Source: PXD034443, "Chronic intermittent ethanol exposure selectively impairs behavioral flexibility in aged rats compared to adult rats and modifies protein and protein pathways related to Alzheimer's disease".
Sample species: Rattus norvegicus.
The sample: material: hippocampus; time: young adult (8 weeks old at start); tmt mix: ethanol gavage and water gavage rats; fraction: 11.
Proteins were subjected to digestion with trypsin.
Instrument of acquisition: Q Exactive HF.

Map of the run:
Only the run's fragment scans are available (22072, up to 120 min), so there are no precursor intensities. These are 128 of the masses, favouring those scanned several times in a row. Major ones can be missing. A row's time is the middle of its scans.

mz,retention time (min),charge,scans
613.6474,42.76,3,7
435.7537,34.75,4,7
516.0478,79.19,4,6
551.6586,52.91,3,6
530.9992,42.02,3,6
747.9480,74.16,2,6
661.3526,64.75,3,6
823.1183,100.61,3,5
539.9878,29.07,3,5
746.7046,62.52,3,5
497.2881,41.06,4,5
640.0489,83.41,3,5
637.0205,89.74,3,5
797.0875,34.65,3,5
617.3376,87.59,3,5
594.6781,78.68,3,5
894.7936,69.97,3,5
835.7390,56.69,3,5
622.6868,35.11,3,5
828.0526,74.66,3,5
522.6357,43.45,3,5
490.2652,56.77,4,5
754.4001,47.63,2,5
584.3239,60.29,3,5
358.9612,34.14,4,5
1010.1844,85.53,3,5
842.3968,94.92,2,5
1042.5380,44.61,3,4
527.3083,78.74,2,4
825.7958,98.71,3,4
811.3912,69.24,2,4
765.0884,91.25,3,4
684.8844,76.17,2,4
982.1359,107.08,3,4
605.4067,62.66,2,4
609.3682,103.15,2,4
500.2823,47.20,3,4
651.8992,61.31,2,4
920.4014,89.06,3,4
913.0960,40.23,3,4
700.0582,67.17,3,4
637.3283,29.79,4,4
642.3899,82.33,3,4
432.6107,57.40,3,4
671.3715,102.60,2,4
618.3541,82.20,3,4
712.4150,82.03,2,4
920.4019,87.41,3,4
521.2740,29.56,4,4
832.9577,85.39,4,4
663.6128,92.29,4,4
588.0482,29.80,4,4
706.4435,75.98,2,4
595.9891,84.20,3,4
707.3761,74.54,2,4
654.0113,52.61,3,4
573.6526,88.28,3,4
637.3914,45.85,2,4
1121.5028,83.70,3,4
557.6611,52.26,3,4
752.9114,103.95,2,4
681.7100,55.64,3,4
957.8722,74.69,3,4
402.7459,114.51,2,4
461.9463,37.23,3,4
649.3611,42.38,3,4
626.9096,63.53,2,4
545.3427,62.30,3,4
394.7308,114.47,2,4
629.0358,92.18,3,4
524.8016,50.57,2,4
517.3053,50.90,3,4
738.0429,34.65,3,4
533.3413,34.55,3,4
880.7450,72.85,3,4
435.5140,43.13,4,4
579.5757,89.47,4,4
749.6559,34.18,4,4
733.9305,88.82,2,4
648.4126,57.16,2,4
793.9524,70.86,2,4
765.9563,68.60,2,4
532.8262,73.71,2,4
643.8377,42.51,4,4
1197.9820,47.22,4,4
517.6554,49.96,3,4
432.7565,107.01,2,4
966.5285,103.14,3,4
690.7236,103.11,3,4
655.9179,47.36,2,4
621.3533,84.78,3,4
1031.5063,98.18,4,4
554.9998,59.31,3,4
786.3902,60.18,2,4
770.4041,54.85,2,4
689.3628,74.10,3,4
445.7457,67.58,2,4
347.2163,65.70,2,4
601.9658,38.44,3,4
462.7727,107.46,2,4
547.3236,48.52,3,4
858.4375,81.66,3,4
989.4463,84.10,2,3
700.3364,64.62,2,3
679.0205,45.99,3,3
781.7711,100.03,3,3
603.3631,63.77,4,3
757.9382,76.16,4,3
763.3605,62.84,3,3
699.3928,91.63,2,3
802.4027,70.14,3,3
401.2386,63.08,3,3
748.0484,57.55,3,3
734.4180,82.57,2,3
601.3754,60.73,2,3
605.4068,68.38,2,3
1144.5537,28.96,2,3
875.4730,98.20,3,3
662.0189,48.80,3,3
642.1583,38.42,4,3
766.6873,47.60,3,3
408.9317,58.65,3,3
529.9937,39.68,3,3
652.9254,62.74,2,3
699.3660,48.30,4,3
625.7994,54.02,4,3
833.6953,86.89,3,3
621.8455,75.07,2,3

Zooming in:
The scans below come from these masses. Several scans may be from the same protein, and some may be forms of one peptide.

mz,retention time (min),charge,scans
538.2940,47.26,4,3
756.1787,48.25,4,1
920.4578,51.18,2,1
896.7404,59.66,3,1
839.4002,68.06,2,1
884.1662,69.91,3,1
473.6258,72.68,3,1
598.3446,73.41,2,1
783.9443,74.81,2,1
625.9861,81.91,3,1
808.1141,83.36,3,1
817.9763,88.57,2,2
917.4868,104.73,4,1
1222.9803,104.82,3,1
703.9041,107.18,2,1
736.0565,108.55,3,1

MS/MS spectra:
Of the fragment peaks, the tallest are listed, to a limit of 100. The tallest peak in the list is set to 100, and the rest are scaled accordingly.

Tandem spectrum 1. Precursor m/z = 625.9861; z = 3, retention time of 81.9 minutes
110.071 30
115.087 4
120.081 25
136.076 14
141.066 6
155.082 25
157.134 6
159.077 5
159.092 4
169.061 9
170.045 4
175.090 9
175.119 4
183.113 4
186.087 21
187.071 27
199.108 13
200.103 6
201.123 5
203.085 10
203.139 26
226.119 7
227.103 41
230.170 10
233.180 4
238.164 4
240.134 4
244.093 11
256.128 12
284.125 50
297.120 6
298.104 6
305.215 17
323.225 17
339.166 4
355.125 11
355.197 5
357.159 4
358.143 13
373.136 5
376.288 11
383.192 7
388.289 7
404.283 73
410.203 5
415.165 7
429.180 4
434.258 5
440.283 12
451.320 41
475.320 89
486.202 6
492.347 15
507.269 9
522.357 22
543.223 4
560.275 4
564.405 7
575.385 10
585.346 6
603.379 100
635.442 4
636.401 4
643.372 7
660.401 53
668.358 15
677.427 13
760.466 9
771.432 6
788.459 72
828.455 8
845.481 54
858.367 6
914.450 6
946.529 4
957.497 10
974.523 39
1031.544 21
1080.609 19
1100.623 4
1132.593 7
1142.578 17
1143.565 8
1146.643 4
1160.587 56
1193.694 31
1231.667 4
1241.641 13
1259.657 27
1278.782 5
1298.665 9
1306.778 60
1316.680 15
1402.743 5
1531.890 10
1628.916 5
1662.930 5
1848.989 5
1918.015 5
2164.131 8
Match: [TMTpro]-VAQGQGEGEVGPEMAL
Match confidence: 0.99
Could also be: none in contention
Protein: NADH dehydrogenase [ubiquinone] 1 beta subcomplex subunit 7 (Ndufb7, D3ZLT1)
What each peak is:
m/z 203.139: y2
m/z 560.275: y5
m/z 404.283: b1
m/z 475.320: b2
m/z 603.379: b3
m/z 660.401: b4
m/z 788.459: b5
m/z 845.481: b6
m/z 974.523: b7
m/z 1031.544: b8
m/z 1160.587: b9
m/z 1259.657: b10
m/z 1316.680: b11
m/z 643.372: b4-NH3
m/z 771.432: b5-NH3
m/z 828.455: b6-NH3
m/z 957.497: b7-NH3
m/z 1142.578: b9-H2O
m/z 1143.565: b9-NH3
m/z 1241.641: b10-H2O
m/z 1298.665: b11-H2O
m/z 376.288: a1
m/z 575.385: a3
m/z 760.466: a5
m/z 946.529: a7
m/z 1132.593: a9
m/z 1231.667: a10
m/z 155.082: internal GP
m/z 159.077: internal GE-CO
m/z 169.061: internal GE-H2O
m/z 175.090: internal MA-CO
m/z 186.087: internal QG
m/z 187.071: internal GE
m/z 199.108: internal PE-CO
m/z 200.103: internal AQ
m/z 203.085: internal MA
m/z 227.103: internal PE
m/z 244.093: internal GEG
m/z 284.125: internal GPE
m/z 358.143: internal PEM
m/z 373.136: internal GEGE
m/z 383.192: internal EVGP
m/z 415.165: internal GPEM
m/z 429.180: internal PEMA
m/z 305.215: intact tag

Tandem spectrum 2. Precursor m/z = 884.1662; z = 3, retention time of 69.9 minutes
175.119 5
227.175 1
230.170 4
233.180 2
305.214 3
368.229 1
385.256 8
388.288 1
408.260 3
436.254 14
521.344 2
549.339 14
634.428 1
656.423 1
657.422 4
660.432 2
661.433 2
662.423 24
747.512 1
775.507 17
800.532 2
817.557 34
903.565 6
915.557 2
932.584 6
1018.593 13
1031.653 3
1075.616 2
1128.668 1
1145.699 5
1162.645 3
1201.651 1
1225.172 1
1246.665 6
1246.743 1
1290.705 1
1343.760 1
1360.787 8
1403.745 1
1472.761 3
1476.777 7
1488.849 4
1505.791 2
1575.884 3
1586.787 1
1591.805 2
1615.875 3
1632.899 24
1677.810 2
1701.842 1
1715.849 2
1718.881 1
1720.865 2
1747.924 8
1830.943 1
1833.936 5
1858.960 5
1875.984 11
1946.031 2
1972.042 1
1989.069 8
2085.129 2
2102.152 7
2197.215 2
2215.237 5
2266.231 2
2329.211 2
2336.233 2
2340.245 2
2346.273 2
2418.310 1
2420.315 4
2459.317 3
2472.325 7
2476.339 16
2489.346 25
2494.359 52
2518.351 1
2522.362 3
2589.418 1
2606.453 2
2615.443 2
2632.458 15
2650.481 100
Match: [TMTpro]-MILIQDGSQNTNVDK[TMTpro]PLR
Match confidence: 0.99
Could also be: none in contention
Protein: Far upstream element-binding protein 2 (Khsrp, Q99PF5)
What each peak is:
m/z 175.119: y1
m/z 385.256: y3
m/z 817.557: y4
m/z 932.584: y5
m/z 1031.653: y6
m/z 1145.699: y7
m/z 1246.743: y8
m/z 1360.787: y9
m/z 1488.849: y10
m/z 1575.884: y11
m/z 1632.899: y12
m/z 1747.924: y13
m/z 1875.984: y14
m/z 1989.069: y15
m/z 2102.152: y16
m/z 2215.237: y17
m/z 436.254: b1
m/z 549.339: b2
m/z 662.423: b3
m/z 775.507: b4
m/z 903.565: b5
m/z 1018.593: b6
m/z 1075.616: b7
m/z 1162.645: b8
m/z 1290.705: b9
m/z 1505.791: b11
m/z 1833.936: b14
m/z 2266.231: b15
m/z 368.229: y3-NH3
m/z 800.532: y4-NH3
m/z 915.557: y5-NH3
m/z 1128.668: y7-NH3
m/z 1343.760: y9-NH3
m/z 1615.875: y12-NH3
m/z 1858.960: y14-NH3
m/z 1972.042: y15-NH3
m/z 2085.129: y16-NH3
m/z 2197.215: y17-H2O
m/z 2346.273: b16-NH3
m/z 408.260: a1
m/z 521.344: a2
m/z 634.428: a3
m/z 747.512: a4
m/z 2650.481: precursor
m/z 227.175: internal IL
m/z 305.214: intact tag

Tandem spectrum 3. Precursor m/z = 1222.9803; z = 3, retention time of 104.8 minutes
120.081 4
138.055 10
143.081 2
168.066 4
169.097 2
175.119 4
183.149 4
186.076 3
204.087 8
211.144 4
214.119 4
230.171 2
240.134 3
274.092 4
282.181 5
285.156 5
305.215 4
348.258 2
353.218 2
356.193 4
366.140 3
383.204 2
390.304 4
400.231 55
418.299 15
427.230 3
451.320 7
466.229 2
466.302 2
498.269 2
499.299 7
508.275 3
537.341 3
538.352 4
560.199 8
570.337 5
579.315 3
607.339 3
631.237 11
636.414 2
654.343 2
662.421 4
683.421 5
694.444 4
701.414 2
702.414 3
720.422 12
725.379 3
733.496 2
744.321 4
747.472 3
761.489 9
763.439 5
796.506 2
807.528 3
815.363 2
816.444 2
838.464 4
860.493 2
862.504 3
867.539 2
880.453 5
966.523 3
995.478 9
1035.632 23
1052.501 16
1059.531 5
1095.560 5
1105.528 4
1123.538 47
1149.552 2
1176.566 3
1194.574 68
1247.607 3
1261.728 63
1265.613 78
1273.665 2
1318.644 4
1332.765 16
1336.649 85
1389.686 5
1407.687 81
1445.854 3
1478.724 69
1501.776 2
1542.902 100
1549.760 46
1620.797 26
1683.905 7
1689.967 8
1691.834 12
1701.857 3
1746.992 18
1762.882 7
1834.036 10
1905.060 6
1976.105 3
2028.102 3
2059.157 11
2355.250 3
Match: [TMTpro]-TNSIC[Carbamidomethyl]DGAAAAAAAAAAASGFPLAPEPAALLAVPGAR
Match confidence: 0.99
Could also be: none in contention
Protein: F-box protein 41 (Fbxo41, A0A0G2K9A9)
What each peak is:
m/z 175.119: y1
m/z 400.231: y4
m/z 499.299: y5
m/z 570.337: y6
m/z 683.421: y7
m/z 796.506: y8
m/z 867.539: y9
m/z 1035.632: y11
m/z 1261.728: y13
m/z 1332.765: y14
m/z 1445.854: y15
m/z 1542.902: y16
m/z 1689.967: y17
m/z 1746.992: y18
m/z 1834.036: y19
m/z 1905.060: y20
m/z 1976.105: y21
m/z 607.339: b3
m/z 720.422: b4
m/z 880.453: b5
m/z 995.478: b6
m/z 1052.501: b7
m/z 1123.538: b8
m/z 1194.574: b9
m/z 1265.613: b10
m/z 1336.649: b11
m/z 1407.687: b12
m/z 1478.724: b13
m/z 1549.760: b14
m/z 1620.797: b15
m/z 1691.834: b16
m/z 1762.882: b17
m/z 383.204: y4-NH3
m/z 763.439: y16-NH3++
m/z 702.414: b4-H2O
m/z 1105.528: b8-H2O
m/z 1176.566: b9-H2O
m/z 1247.607: b10-H2O
m/z 1318.644: b11-H2O
m/z 1389.686: b12-H2O
m/z 143.081: internal AA
m/z 169.097: internal AP
m/z 183.149: internal PL-CO
m/z 211.144: internal PL
m/z 214.119: internal AAA
m/z 240.134: internal PAA
m/z 282.181: internal PLA
m/z 285.156: internal AAAA
m/z 353.218: internal PAAL
m/z 466.229: internal PEPAA
m/z 466.302: internal PAALL
m/z 508.275: internal PLAPE
m/z 537.341: internal PAALLA
m/z 579.315: internal PEPAAL
m/z 120.081: imm(F)
m/z 305.215: intact tag

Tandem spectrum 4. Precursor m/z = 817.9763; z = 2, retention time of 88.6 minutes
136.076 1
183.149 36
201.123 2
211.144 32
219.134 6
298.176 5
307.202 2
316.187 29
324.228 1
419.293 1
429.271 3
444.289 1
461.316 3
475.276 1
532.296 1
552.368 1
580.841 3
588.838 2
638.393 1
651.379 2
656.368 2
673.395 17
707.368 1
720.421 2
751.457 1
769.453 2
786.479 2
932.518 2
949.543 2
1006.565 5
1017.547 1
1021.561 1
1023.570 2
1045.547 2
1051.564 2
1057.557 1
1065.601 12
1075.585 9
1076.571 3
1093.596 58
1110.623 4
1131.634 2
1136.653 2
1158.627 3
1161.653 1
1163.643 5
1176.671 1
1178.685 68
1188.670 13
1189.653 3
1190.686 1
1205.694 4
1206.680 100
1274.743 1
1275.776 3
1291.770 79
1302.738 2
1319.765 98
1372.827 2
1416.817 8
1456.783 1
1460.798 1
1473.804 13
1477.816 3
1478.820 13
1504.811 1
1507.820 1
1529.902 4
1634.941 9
Match: [TMTpro]-RPDLYGSLLPLS
Match confidence: 0.99
Could also be: none in contention
Protein: Deaminated glutathione amidase (Nit1, Q7TQ94)
What each peak is:
m/z 219.134: y2
m/z 316.187: y3
m/z 429.271: y4
m/z 461.316: b1
m/z 673.395: b3
m/z 786.479: b4
m/z 949.543: b5
m/z 1006.565: b6
m/z 1093.596: b7
m/z 1206.680: b8
m/z 1319.765: b9
m/z 1416.817: b10
m/z 1529.902: b11
m/z 201.123: y2-H2O
m/z 298.176: y3-H2O
m/z 656.368: b3-NH3
m/z 769.453: b4-NH3
m/z 932.518: b5-NH3
m/z 1075.585: b7-H2O
m/z 1076.571: b7-NH3
m/z 1188.670: b8-H2O
m/z 1189.653: b8-NH3
m/z 1302.738: b9-NH3
m/z 651.379: b9-H2O++
m/z 1065.601: a7
m/z 1178.685: a8
m/z 1291.770: a9
m/z 1634.941: precursor
m/z 183.149: internal LP-CO
m/z 211.144: internal LP
m/z 324.228: internal LLP
m/z 136.076: imm(Y)

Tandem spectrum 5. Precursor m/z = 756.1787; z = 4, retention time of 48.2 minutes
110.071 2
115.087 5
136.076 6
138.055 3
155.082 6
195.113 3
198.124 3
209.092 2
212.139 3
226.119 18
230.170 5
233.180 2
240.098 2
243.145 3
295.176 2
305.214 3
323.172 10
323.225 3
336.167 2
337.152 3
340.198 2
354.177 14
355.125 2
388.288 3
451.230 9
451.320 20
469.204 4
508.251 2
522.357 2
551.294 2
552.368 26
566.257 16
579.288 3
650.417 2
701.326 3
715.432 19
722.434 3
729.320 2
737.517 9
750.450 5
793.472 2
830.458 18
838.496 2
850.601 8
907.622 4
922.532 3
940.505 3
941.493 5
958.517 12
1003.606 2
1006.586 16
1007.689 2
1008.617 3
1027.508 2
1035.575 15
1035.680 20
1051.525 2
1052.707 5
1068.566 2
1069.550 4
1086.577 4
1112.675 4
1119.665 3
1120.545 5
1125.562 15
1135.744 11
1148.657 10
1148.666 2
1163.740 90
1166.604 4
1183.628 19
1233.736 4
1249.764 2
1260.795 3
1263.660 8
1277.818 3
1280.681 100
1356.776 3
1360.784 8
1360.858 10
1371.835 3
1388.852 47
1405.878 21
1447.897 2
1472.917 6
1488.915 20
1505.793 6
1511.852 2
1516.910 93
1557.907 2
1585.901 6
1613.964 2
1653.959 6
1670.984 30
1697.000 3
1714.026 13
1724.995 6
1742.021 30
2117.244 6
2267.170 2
Match: [TMTpro]-K[TMTpro]IGQQPQQPGAPPQQDYTK[TMTpro]
Match confidence: 0.99
Could also be: none in contention
Protein: Far upstream element-binding protein 2 (Khsrp, Q99PF5)
What each peak is:
m/z 451.320: y1
m/z 552.368: y2
m/z 715.432: y3
m/z 830.458: y4
m/z 958.517: y5
m/z 1086.577: y6
m/z 1183.628: y7
m/z 1280.681: y8
m/z 1505.793: y11
m/z 737.517: b1
m/z 850.601: b2
m/z 907.622: b3
m/z 1035.680: b4
m/z 1163.740: b5
m/z 1260.795: b6
m/z 1388.852: b7
m/z 1516.910: b8
m/z 1613.964: b9
m/z 1670.984: b10
m/z 1742.021: b11
m/z 940.505: y5-H2O
m/z 941.493: y5-NH3
m/z 1068.566: y6-H2O
m/z 1069.550: y6-NH3
m/z 1166.604: y7-NH3
m/z 1263.660: y8-NH3
m/z 2267.170: y18-H2O
m/z 1371.835: b7-NH3
m/z 750.450: b8-NH3++
m/z 1653.959: b10-NH3
m/z 1724.995: b11-NH3
m/z 1007.689: a4
m/z 1135.744: a5
m/z 1360.858: a7
m/z 1488.915: a8
m/z 1714.026: a11
m/z 155.082: internal PG
m/z 195.113: internal PP
m/z 198.124: internal QP-CO
m/z 226.119: internal QP
m/z 323.172: internal PPQ
m/z 354.177: internal QQP
m/z 451.230: internal PQQP
m/z 469.204: internal PQQD
m/z 508.251: internal PQQPG
m/z 566.257: internal PPQQD
m/z 579.288: internal PQQPGA
m/z 729.320: internal PPQQDY
m/z 136.076: imm(Y)
m/z 305.214: intact tag

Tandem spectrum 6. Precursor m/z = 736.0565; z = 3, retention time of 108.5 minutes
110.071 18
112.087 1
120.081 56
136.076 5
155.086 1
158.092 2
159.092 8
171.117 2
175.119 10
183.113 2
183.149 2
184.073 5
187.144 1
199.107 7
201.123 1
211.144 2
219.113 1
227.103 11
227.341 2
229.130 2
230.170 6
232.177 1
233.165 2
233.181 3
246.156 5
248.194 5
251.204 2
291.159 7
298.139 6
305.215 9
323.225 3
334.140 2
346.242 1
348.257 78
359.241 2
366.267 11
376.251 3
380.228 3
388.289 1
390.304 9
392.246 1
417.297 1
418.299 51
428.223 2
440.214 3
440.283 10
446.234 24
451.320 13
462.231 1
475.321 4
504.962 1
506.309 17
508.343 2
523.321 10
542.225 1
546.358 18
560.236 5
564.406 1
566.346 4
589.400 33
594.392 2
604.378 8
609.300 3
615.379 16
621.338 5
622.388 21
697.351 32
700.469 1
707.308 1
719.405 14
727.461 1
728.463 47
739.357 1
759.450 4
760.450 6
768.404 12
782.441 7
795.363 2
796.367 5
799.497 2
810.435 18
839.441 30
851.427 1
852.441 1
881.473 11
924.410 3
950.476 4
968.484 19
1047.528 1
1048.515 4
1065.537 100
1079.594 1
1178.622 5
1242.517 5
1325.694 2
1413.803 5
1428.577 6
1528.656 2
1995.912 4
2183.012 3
Match: [TMTpro]-LGAC[Trioxidation]LAFLPEAFDFIAR
Match confidence: 0.90
Could also be: none in contention
Protein: Deaminated glutathione amidase (Nit1, Q7TQ94)
What each peak is:
m/z 175.119: y1
m/z 246.156: y2
m/z 359.241: y3
m/z 506.309: y4
m/z 621.338: y5
m/z 768.404: y6
m/z 839.441: y7
m/z 968.484: y8
m/z 1065.537: y9
m/z 1178.622: y10
m/z 1325.694: y11
m/z 418.299: b1
m/z 475.321: b2
m/z 546.358: b3
m/z 697.351: b4
m/z 810.435: b5
m/z 881.473: b6
m/z 158.092: y1-NH3
m/z 229.130: y2-NH3
m/z 950.476: y8-H2O
m/z 1047.528: y9-H2O
m/z 1048.515: y9-NH3
m/z 390.304: a1
m/z 782.441: a5
m/z 183.149: internal LP-CO
m/z 199.107: internal PE-CO
m/z 211.144: internal LP
m/z 219.113: internal AF
m/z 227.103: internal PE
m/z 298.139: internal PEA
m/z 334.140: internal AFD
m/z 560.236: internal PEAFD
m/z 707.308: internal PEAFDF
m/z 112.087: imm(R-NH3)
m/z 120.081: imm(F)
m/z 305.215: intact tag

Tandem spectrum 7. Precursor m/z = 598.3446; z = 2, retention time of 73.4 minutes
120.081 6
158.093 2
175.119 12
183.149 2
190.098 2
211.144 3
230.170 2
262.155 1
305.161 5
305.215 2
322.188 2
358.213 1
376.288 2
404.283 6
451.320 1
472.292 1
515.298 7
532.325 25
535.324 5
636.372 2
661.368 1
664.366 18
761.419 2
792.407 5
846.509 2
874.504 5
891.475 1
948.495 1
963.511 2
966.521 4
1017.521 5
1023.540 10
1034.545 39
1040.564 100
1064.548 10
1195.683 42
Match: [TMTpro]-VMEPLFR
Match confidence: 0.99
Could also be: none in contention
Protein: Serine/threonine-protein phosphatase 2A 56 kDa regulatory subunit (Ppp2r5d, A0A8I6A6K6)
What each peak is:
m/z 175.119: y1
m/z 322.188: y2
m/z 532.325: y4
m/z 661.368: y5
m/z 792.407: y6
m/z 404.283: b1
m/z 535.324: b2
m/z 664.366: b3
m/z 761.419: b4
m/z 874.504: b5
m/z 158.093: y1-NH3
m/z 305.161: y2-NH3
m/z 515.298: y4-NH3
m/z 376.288: a1
m/z 636.372: a3
m/z 846.509: a5
m/z 1195.683: precursor
m/z 358.213: internal PLF
m/z 120.081: imm(F)
m/z 305.215: intact tag

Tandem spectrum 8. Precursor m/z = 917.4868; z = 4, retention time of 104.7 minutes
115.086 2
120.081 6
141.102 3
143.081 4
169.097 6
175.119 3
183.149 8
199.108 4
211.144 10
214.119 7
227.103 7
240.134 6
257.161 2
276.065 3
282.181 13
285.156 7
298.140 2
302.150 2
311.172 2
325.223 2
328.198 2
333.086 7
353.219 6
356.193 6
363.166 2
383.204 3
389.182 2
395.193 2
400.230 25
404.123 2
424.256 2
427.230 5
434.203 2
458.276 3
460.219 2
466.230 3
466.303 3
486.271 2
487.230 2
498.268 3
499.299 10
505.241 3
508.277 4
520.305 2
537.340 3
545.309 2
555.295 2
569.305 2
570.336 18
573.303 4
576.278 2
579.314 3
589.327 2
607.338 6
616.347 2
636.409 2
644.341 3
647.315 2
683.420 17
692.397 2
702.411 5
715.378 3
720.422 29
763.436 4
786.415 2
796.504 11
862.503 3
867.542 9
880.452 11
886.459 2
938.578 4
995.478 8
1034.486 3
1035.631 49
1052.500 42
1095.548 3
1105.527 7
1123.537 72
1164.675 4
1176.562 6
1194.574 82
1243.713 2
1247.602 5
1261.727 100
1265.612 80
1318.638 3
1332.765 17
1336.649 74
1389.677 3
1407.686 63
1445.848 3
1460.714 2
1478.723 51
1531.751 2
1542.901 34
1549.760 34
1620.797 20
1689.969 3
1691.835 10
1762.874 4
The same neutral mass as scan 3, in a different charge state and at about the same time. Recurring here: scan 3's y8, y9, y11, y13, y14, y15, y16 and y17.
Match: [TMTpro]-TNSIC[Carbamidomethyl]DGAAAAAAAAAAASGFPLAPEPAALLAVPGAR
Match confidence: 0.99
Could also be: none in contention
Protein: F-box protein 41 (Fbxo41, A0A0G2K9A9)
What each peak is:
m/z 175.119: y1
m/z 400.230: y4
m/z 499.299: y5
m/z 570.336: y6
m/z 683.420: y7
m/z 796.504: y8
m/z 867.542: y9
m/z 938.578: y10
m/z 1035.631: y11
m/z 1164.675: y12
m/z 1261.727: y13
m/z 1332.765: y14
m/z 1445.848: y15
m/z 1542.901: y16
m/z 1689.969: y17
m/z 520.305: b2
m/z 607.338: b3
m/z 720.422: b4
m/z 880.452: b5
m/z 995.478: b6
m/z 1052.500: b7
m/z 1123.537: b8
m/z 1194.574: b9
m/z 1265.612: b10
m/z 1336.649: b11
m/z 1407.686: b12
m/z 1478.723: b13
m/z 1549.760: b14
m/z 1620.797: b15
m/z 1691.835: b16
m/z 1762.874: b17
m/z 383.204: y4-NH3
m/z 1243.713: y13-H2O
m/z 763.436: y16-NH3++
m/z 589.327: b3-H2O
m/z 702.411: b4-H2O
m/z 1034.486: b7-H2O
m/z 1105.527: b8-H2O
m/z 1176.562: b9-H2O
m/z 1247.602: b10-H2O
m/z 1318.638: b11-H2O
m/z 1389.677: b12-H2O
m/z 1460.714: b13-H2O
m/z 1531.751: b14-H2O
m/z 1095.548: a8
m/z 115.086: internal AA-CO
m/z 141.102: internal AP-CO
m/z 143.081: internal AA
m/z 169.097: internal AP
m/z 183.149: internal PL-CO
m/z 199.108: internal PE-CO
m/z 211.144: internal PL
m/z 214.119: internal AAA
m/z 227.103: internal PE
m/z 240.134: internal PAA
m/z 276.065: internal C[Carbamidomethyl]D
m/z 282.181: internal PLA
m/z 285.156: internal AAAA
m/z 298.140: internal APE
m/z 302.150: internal GFP
m/z 333.086: internal C[Carbamidomethyl]DG
m/z 353.219: internal PAAL
m/z 363.166: internal ASGF
m/z 389.182: internal SGFP
m/z 395.193: internal APEP
m/z 404.123: internal C[Carbamidomethyl]DGA
m/z 466.230: internal PEPAA
m/z 466.303: internal PAALL
m/z 508.277: internal PLAPE
m/z 537.340: internal PAALLA
m/z 579.314: internal PEPAAL
m/z 120.081: imm(F)

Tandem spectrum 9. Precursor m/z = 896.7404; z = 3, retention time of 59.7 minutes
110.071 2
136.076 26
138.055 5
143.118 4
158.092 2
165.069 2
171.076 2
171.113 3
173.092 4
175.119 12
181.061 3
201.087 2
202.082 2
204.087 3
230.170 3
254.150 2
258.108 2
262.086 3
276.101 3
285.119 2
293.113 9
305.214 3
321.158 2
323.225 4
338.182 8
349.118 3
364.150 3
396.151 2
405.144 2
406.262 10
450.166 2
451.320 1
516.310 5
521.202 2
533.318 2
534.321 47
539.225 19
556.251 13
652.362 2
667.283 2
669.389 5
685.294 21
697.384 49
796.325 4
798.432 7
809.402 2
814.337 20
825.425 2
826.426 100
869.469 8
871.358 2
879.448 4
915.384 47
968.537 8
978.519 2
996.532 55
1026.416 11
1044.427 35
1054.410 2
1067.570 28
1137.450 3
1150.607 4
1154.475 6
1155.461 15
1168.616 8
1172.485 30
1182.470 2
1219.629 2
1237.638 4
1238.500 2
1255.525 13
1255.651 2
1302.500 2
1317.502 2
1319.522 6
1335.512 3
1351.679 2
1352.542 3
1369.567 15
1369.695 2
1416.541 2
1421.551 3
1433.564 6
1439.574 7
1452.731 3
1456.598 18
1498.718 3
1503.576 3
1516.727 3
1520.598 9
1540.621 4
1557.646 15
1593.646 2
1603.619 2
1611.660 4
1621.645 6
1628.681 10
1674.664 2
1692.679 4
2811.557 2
Match: none found

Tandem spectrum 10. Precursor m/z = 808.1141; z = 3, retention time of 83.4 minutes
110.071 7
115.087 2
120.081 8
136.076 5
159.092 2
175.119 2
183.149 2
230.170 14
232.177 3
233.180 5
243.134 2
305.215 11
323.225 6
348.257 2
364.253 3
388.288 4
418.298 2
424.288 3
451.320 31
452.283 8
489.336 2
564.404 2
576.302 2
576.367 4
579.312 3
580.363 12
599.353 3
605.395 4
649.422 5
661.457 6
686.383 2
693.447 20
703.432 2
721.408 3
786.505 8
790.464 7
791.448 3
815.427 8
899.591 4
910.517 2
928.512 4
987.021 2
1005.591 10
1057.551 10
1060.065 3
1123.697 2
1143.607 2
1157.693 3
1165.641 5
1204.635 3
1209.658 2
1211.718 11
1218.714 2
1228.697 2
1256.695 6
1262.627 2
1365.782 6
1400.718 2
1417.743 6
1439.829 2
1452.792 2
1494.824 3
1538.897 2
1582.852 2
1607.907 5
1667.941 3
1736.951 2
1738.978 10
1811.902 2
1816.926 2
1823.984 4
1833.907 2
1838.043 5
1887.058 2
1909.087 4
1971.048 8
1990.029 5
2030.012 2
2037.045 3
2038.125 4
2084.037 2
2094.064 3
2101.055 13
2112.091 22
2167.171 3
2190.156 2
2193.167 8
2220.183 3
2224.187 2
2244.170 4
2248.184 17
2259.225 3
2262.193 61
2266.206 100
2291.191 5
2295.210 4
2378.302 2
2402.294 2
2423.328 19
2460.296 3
Match: [TMTpro]-FFSELEFGRPTNLEK[TMTpro]
Match confidence: 0.99
Could also be: none in contention
Protein: a variant or close relative of Sorbin and SH3 domain containing 1 (Sorbs1, A0ABK0LDC1)
What each peak is:
m/z 451.320: y1
m/z 580.363: y2
m/z 693.447: y3
m/z 1005.591: y6
m/z 1218.714: y8
m/z 1365.782: y9
m/z 1494.824: y10
m/z 1607.907: y11
m/z 1736.951: y12
m/z 1823.984: y13
m/z 1971.048: y14
m/z 452.283: b1
m/z 599.353: b2
m/z 686.383: b3
m/z 815.427: b4
m/z 928.512: b5
m/z 1057.551: b6
m/z 1417.743: b9
m/z 790.464: y4-NH3
m/z 1400.718: b9-NH3
m/z 424.288: a1
m/z 120.081: imm(F)
m/z 305.215: intact tag

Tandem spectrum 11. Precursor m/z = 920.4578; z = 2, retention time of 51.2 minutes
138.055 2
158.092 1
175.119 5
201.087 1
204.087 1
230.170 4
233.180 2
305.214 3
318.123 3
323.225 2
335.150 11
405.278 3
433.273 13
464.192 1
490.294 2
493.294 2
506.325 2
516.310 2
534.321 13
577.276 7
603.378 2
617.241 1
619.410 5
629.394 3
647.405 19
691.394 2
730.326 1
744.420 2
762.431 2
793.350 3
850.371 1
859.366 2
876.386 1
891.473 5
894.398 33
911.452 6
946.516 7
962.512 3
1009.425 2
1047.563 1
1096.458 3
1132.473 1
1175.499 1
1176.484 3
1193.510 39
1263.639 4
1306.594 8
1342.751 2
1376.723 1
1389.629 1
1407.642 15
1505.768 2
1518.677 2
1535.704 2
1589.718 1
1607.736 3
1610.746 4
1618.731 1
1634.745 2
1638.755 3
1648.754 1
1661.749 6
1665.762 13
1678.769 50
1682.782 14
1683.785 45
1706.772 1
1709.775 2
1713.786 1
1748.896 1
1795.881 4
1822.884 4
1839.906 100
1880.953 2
Match: [TMTpro]-QTLPSDTSELEC[Carbamidomethyl]R
Match confidence: 0.99
Could also be: none in contention
Protein: Wiskott-Aldrich syndrome protein family member (Wasf2, Q5FWU0)
What each peak is:
m/z 175.119: y1
m/z 335.150: y2
m/z 464.192: y3
m/z 577.276: y4
m/z 793.350: y6
m/z 894.398: y7
m/z 1009.425: y8
m/z 1096.458: y9
m/z 1193.510: y10
m/z 1306.594: y11
m/z 1407.642: y12
m/z 433.273: b1
m/z 534.321: b2
m/z 647.405: b3
m/z 946.516: b6
m/z 1047.563: b7
m/z 1263.639: b9
m/z 1376.723: b10
m/z 1505.768: b11
m/z 158.092: y1-NH3
m/z 318.123: y2-NH3
m/z 876.386: y7-H2O
m/z 1175.499: y10-H2O
m/z 1176.484: y10-NH3
m/z 1389.629: y12-H2O
m/z 516.310: b2-H2O
m/z 629.394: b3-H2O
m/z 405.278: a1
m/z 506.325: a2
m/z 619.410: a3
m/z 911.452: precursor-H2O++
m/z 1839.906: precursor
m/z 617.241: internal PSDTSE
m/z 305.214: intact tag

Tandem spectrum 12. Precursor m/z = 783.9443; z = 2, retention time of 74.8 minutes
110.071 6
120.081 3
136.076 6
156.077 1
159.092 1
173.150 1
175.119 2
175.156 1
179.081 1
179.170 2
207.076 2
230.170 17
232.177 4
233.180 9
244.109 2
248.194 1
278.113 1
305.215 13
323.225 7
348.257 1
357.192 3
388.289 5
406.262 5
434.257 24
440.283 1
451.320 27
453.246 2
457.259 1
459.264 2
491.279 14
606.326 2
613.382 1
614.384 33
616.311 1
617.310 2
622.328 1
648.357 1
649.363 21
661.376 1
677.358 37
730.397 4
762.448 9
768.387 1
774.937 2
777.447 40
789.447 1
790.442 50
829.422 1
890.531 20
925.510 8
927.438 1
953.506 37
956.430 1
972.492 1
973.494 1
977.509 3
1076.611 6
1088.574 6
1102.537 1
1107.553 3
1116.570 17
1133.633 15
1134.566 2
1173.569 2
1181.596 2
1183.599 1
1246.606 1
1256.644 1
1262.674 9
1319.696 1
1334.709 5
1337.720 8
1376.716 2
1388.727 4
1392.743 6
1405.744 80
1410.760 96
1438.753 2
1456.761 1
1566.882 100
Match: [TMTpro]-EGWLYYK[TMTpro]
Match confidence: 0.99
Could also be: none in contention
Protein: Rho GTPase activating protein 23 (Arhgap23, F1M2D4)
What each peak is:
m/z 451.320: y1
m/z 614.384: y2
m/z 777.447: y3
m/z 890.531: y4
m/z 1076.611: y5
m/z 1133.633: y6
m/z 434.257: b1
m/z 491.279: b2
m/z 677.358: b3
m/z 790.442: b4
m/z 953.506: b5
m/z 1116.570: b6
m/z 406.262: a1
m/z 649.363: a3
m/z 762.448: a4
m/z 925.510: a5
m/z 1088.574: a6
m/z 774.937: precursor-H2O++
m/z 1566.882: precursor
m/z 244.109: internal GW
m/z 357.192: internal GWL
m/z 136.076: imm(Y)
m/z 159.092: imm(W)
m/z 305.215: intact tag

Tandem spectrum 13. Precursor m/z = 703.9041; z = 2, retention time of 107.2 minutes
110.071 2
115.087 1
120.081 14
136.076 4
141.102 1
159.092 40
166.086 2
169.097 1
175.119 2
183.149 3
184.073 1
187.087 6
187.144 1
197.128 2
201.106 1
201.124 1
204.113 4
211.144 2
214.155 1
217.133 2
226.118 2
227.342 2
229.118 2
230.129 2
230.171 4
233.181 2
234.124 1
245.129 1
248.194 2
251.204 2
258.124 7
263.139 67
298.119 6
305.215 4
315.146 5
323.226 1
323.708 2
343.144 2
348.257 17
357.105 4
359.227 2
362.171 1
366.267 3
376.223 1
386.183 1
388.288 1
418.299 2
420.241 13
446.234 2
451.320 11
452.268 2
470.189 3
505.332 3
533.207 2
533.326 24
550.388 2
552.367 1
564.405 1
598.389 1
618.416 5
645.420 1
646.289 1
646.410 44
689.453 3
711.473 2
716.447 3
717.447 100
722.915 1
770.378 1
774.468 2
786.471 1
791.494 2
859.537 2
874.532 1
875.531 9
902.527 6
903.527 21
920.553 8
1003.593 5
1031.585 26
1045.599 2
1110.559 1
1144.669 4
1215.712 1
Match: [TMTpro]-DLIAWQIPF
Match confidence: 0.99
Could also be: none in contention
Protein: Dedicator of cyto-kinesis 1 (Dock1, A0ABK0LYE1)
What each peak is:
m/z 166.086: y1
m/z 263.139: y2
m/z 376.223: y3
m/z 420.241: b1
m/z 533.326: b2
m/z 646.410: b3
m/z 717.447: b4
m/z 903.527: b5
m/z 1031.585: b6
m/z 1144.669: b7
m/z 245.129: y2-H2O
m/z 505.332: a2
m/z 618.416: a3
m/z 689.453: a4
m/z 875.531: a5
m/z 1003.593: a6
m/z 183.149: internal IP-CO
m/z 211.144: internal IP
m/z 230.129: internal AW-CO
m/z 258.124: internal AW
m/z 315.146: internal WQ
m/z 386.183: internal AWQ
m/z 120.081: imm(F)
m/z 159.092: imm(W)
m/z 305.215: intact tag

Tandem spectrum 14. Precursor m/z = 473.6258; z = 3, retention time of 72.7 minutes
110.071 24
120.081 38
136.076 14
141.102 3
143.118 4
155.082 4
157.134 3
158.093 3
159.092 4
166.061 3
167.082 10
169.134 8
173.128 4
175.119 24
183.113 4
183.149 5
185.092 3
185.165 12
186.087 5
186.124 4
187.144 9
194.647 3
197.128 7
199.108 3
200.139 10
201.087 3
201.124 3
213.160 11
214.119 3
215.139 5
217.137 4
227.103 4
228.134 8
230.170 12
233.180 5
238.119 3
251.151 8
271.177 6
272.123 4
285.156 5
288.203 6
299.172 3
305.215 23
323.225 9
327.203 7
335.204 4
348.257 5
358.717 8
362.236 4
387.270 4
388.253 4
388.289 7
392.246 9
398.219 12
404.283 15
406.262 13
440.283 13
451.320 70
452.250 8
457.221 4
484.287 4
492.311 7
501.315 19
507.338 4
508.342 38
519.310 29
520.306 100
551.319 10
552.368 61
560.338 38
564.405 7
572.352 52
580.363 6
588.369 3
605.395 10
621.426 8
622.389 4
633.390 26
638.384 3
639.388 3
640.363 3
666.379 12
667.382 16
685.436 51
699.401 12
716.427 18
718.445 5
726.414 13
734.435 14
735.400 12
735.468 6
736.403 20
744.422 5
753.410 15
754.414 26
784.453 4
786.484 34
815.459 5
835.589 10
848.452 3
Match: [TMTpro]-TNITLANVIR
Match confidence: 0.99
Could also be: none in contention
Protein: Wiskott-Aldrich syndrome protein family member (Wasf2, Q5FWU0)
What each peak is:
m/z 175.119: y1
m/z 288.203: y2
m/z 387.270: y3
m/z 501.315: y4
m/z 572.352: y5
m/z 685.436: y6
m/z 786.484: y7
m/z 406.262: b1
m/z 520.306: b2
m/z 633.390: b3
m/z 734.435: b4
m/z 158.093: y1-NH3
m/z 271.177: y2-NH3
m/z 484.287: y4-NH3
m/z 716.427: b4-H2O
m/z 492.311: a2
m/z 605.395: a3
m/z 285.156: internal ANV
m/z 299.172: internal LAN
m/z 327.203: internal NVI
m/z 305.215: intact tag

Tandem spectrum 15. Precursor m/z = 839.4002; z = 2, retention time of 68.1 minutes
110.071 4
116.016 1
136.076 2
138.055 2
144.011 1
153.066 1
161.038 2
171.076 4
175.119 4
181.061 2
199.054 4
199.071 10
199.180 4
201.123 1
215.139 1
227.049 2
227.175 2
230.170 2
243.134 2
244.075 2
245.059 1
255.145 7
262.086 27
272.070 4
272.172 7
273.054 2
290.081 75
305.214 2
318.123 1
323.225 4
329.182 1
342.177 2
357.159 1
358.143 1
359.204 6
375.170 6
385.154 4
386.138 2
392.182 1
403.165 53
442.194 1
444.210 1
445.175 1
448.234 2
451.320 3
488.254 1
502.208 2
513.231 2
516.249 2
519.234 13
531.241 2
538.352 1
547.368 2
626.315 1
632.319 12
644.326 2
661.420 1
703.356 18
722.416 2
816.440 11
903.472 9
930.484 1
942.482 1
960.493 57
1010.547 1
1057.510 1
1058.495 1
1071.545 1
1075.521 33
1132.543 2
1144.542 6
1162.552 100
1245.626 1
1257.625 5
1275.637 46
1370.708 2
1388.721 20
Match: C[Carbamidomethyl]ELLSDGSLAIC[Carbamidomethyl]SPR
Match confidence: 0.99
Could also be: none in contention
Protein: Acylamino-acid-releasing enzyme (Apeh, P13676)
What each peak is:
m/z 175.119: y1
m/z 272.172: y2
m/z 359.204: y3
m/z 519.234: y4
m/z 632.319: y5
m/z 703.356: y6
m/z 816.440: y7
m/z 903.472: y8
m/z 960.493: y9
m/z 1075.521: y10
m/z 1162.552: y11
m/z 1275.637: y12
m/z 1388.721: y13
m/z 290.081: b2
m/z 403.165: b3
m/z 516.249: b4
m/z 255.145: y2-NH3
m/z 342.177: y3-NH3
m/z 502.208: y4-NH3
m/z 942.482: y9-H2O
m/z 1057.510: y10-H2O
m/z 1058.495: y10-NH3
m/z 1144.542: y11-H2O
m/z 1257.625: y12-H2O
m/z 1370.708: y13-H2O
m/z 272.070: b2-H2O
m/z 385.154: b3-H2O
m/z 262.086: a2
m/z 375.170: a3
m/z 488.254: a4
m/z 199.180: internal LL-CO
m/z 201.123: internal LS
m/z 215.139: internal EL-CO
m/z 227.175: internal LL
m/z 243.134: internal EL
m/z 329.182: internal GSLA

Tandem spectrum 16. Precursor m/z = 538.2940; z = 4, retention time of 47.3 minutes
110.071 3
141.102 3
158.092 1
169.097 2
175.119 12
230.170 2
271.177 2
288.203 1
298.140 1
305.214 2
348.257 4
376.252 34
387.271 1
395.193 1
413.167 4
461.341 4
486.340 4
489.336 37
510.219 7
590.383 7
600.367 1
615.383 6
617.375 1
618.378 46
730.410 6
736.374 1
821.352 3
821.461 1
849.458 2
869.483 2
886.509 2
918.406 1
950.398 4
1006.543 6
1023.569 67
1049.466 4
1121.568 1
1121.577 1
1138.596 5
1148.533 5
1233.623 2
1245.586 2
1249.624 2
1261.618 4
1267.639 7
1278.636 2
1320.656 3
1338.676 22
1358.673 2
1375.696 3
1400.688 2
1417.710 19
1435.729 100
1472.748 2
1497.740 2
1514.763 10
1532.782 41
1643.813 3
Match: [TMTpro]-ALEPPAEDHRDEVVLR
Match confidence: 0.99
Could also be: none in contention
Protein: Rho GTPase activating protein 23 (Arhgap23, F1M2D4)
What each peak is:
m/z 175.119: y1
m/z 288.203: y2
m/z 387.271: y3
m/z 486.340: y4
m/z 615.383: y5
m/z 730.410: y6
m/z 886.509: y7
m/z 1023.569: y8
m/z 1138.596: y9
m/z 1267.639: y10
m/z 1338.676: y11
m/z 1435.729: y12
m/z 1532.782: y13
m/z 376.252: b1
m/z 489.336: b2
m/z 618.378: b3
m/z 158.092: y1-NH3
m/z 271.177: y2-NH3
m/z 869.483: y7-NH3
m/z 1006.543: y8-NH3
m/z 1121.568: y9-NH3
m/z 1249.624: y10-H2O
m/z 1320.656: y11-H2O
m/z 1417.710: y12-H2O
m/z 1514.763: y13-H2O
m/z 1643.813: y14-H2O
m/z 600.367: b3-H2O
m/z 348.257: a1
m/z 461.341: a2
m/z 590.383: a3
m/z 141.102: internal PA-CO
m/z 169.097: internal PA
m/z 298.140: internal PAE
m/z 395.193: internal EPPA
m/z 413.167: internal PAED
m/z 510.219: internal PPAED
m/z 110.071: imm(H)
m/z 305.214: intact tag

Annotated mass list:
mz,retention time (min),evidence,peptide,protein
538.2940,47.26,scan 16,[TMTpro]-ALEPPAEDHRDEVVLR,Arhgap23
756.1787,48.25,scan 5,[TMTpro]-K[TMTpro]IGQQPQQPGAPPQQDYTK[TMTpro],Khsrp
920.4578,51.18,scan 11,[TMTpro]-QTLPSDTSELEC[Carbamidomethyl]R,Wasf2
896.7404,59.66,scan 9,unknown,-
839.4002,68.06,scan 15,C[Carbamidomethyl]ELLSDGSLAIC[Carbamidomethyl]SPR,Apeh
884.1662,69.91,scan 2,[TMTpro]-MILIQDGSQNTNVDK[TMTpro]PLR,Khsrp
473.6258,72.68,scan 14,[TMTpro]-TNITLANVIR,Wasf2
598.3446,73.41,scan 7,[TMTpro]-VMEPLFR,Ppp2r5d
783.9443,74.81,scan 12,[TMTpro]-EGWLYYK[TMTpro],Arhgap23
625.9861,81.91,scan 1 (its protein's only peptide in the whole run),[TMTpro]-VAQGQGEGEVGPEMAL,Ndufb7 (rests on one peptide)
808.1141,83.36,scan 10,[TMTpro]-FFSELEFGRPTNLEK[TMTpro],a variant or close relative of Sorbs1
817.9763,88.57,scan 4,[TMTpro]-RPDLYGSLLPLS,Nit1
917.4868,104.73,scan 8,[TMTpro]-TNSIC[Carbamidomethyl]DGAAAAAAAAAAASGFPLAPEPAALLAVPGAR,Fbxo41
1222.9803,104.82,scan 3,[TMTpro]-TNSIC[Carbamidomethyl]DGAAAAAAAAAAASGFPLAPEPAALLAVPGAR,Fbxo41
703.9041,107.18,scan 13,[TMTpro]-DLIAWQIPF,Dock1
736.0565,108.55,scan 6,[TMTpro]-LGAC[Trioxidation]LAFLPEAFDFIAR,Nit1

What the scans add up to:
- Scans 2 and 5: 2 peptides of Far upstream element-binding protein 2 (Khsrp, Q99PF5). These scans cover residues 268-285 and 629-647 of its 721 residues.
- Scans 4 and 6: 2 peptides of Deaminated glutathione amidase (Nit1, Q7TQ94). These scans cover residues 78-94 and 316-327 of its 327 residues.
- Scans 11 and 14: 2 peptides of Wiskott-Aldrich syndrome protein family member (Wasf2, Q5FWU0). These scans cover residues 16-38 of its 497 residues.
- Scans 12 and 16: 2 peptides of Rho GTPase activating protein 23 (Arhgap23, F1M2D4). These scans cover residues 506-521 and 719-725 of its 1505 residues.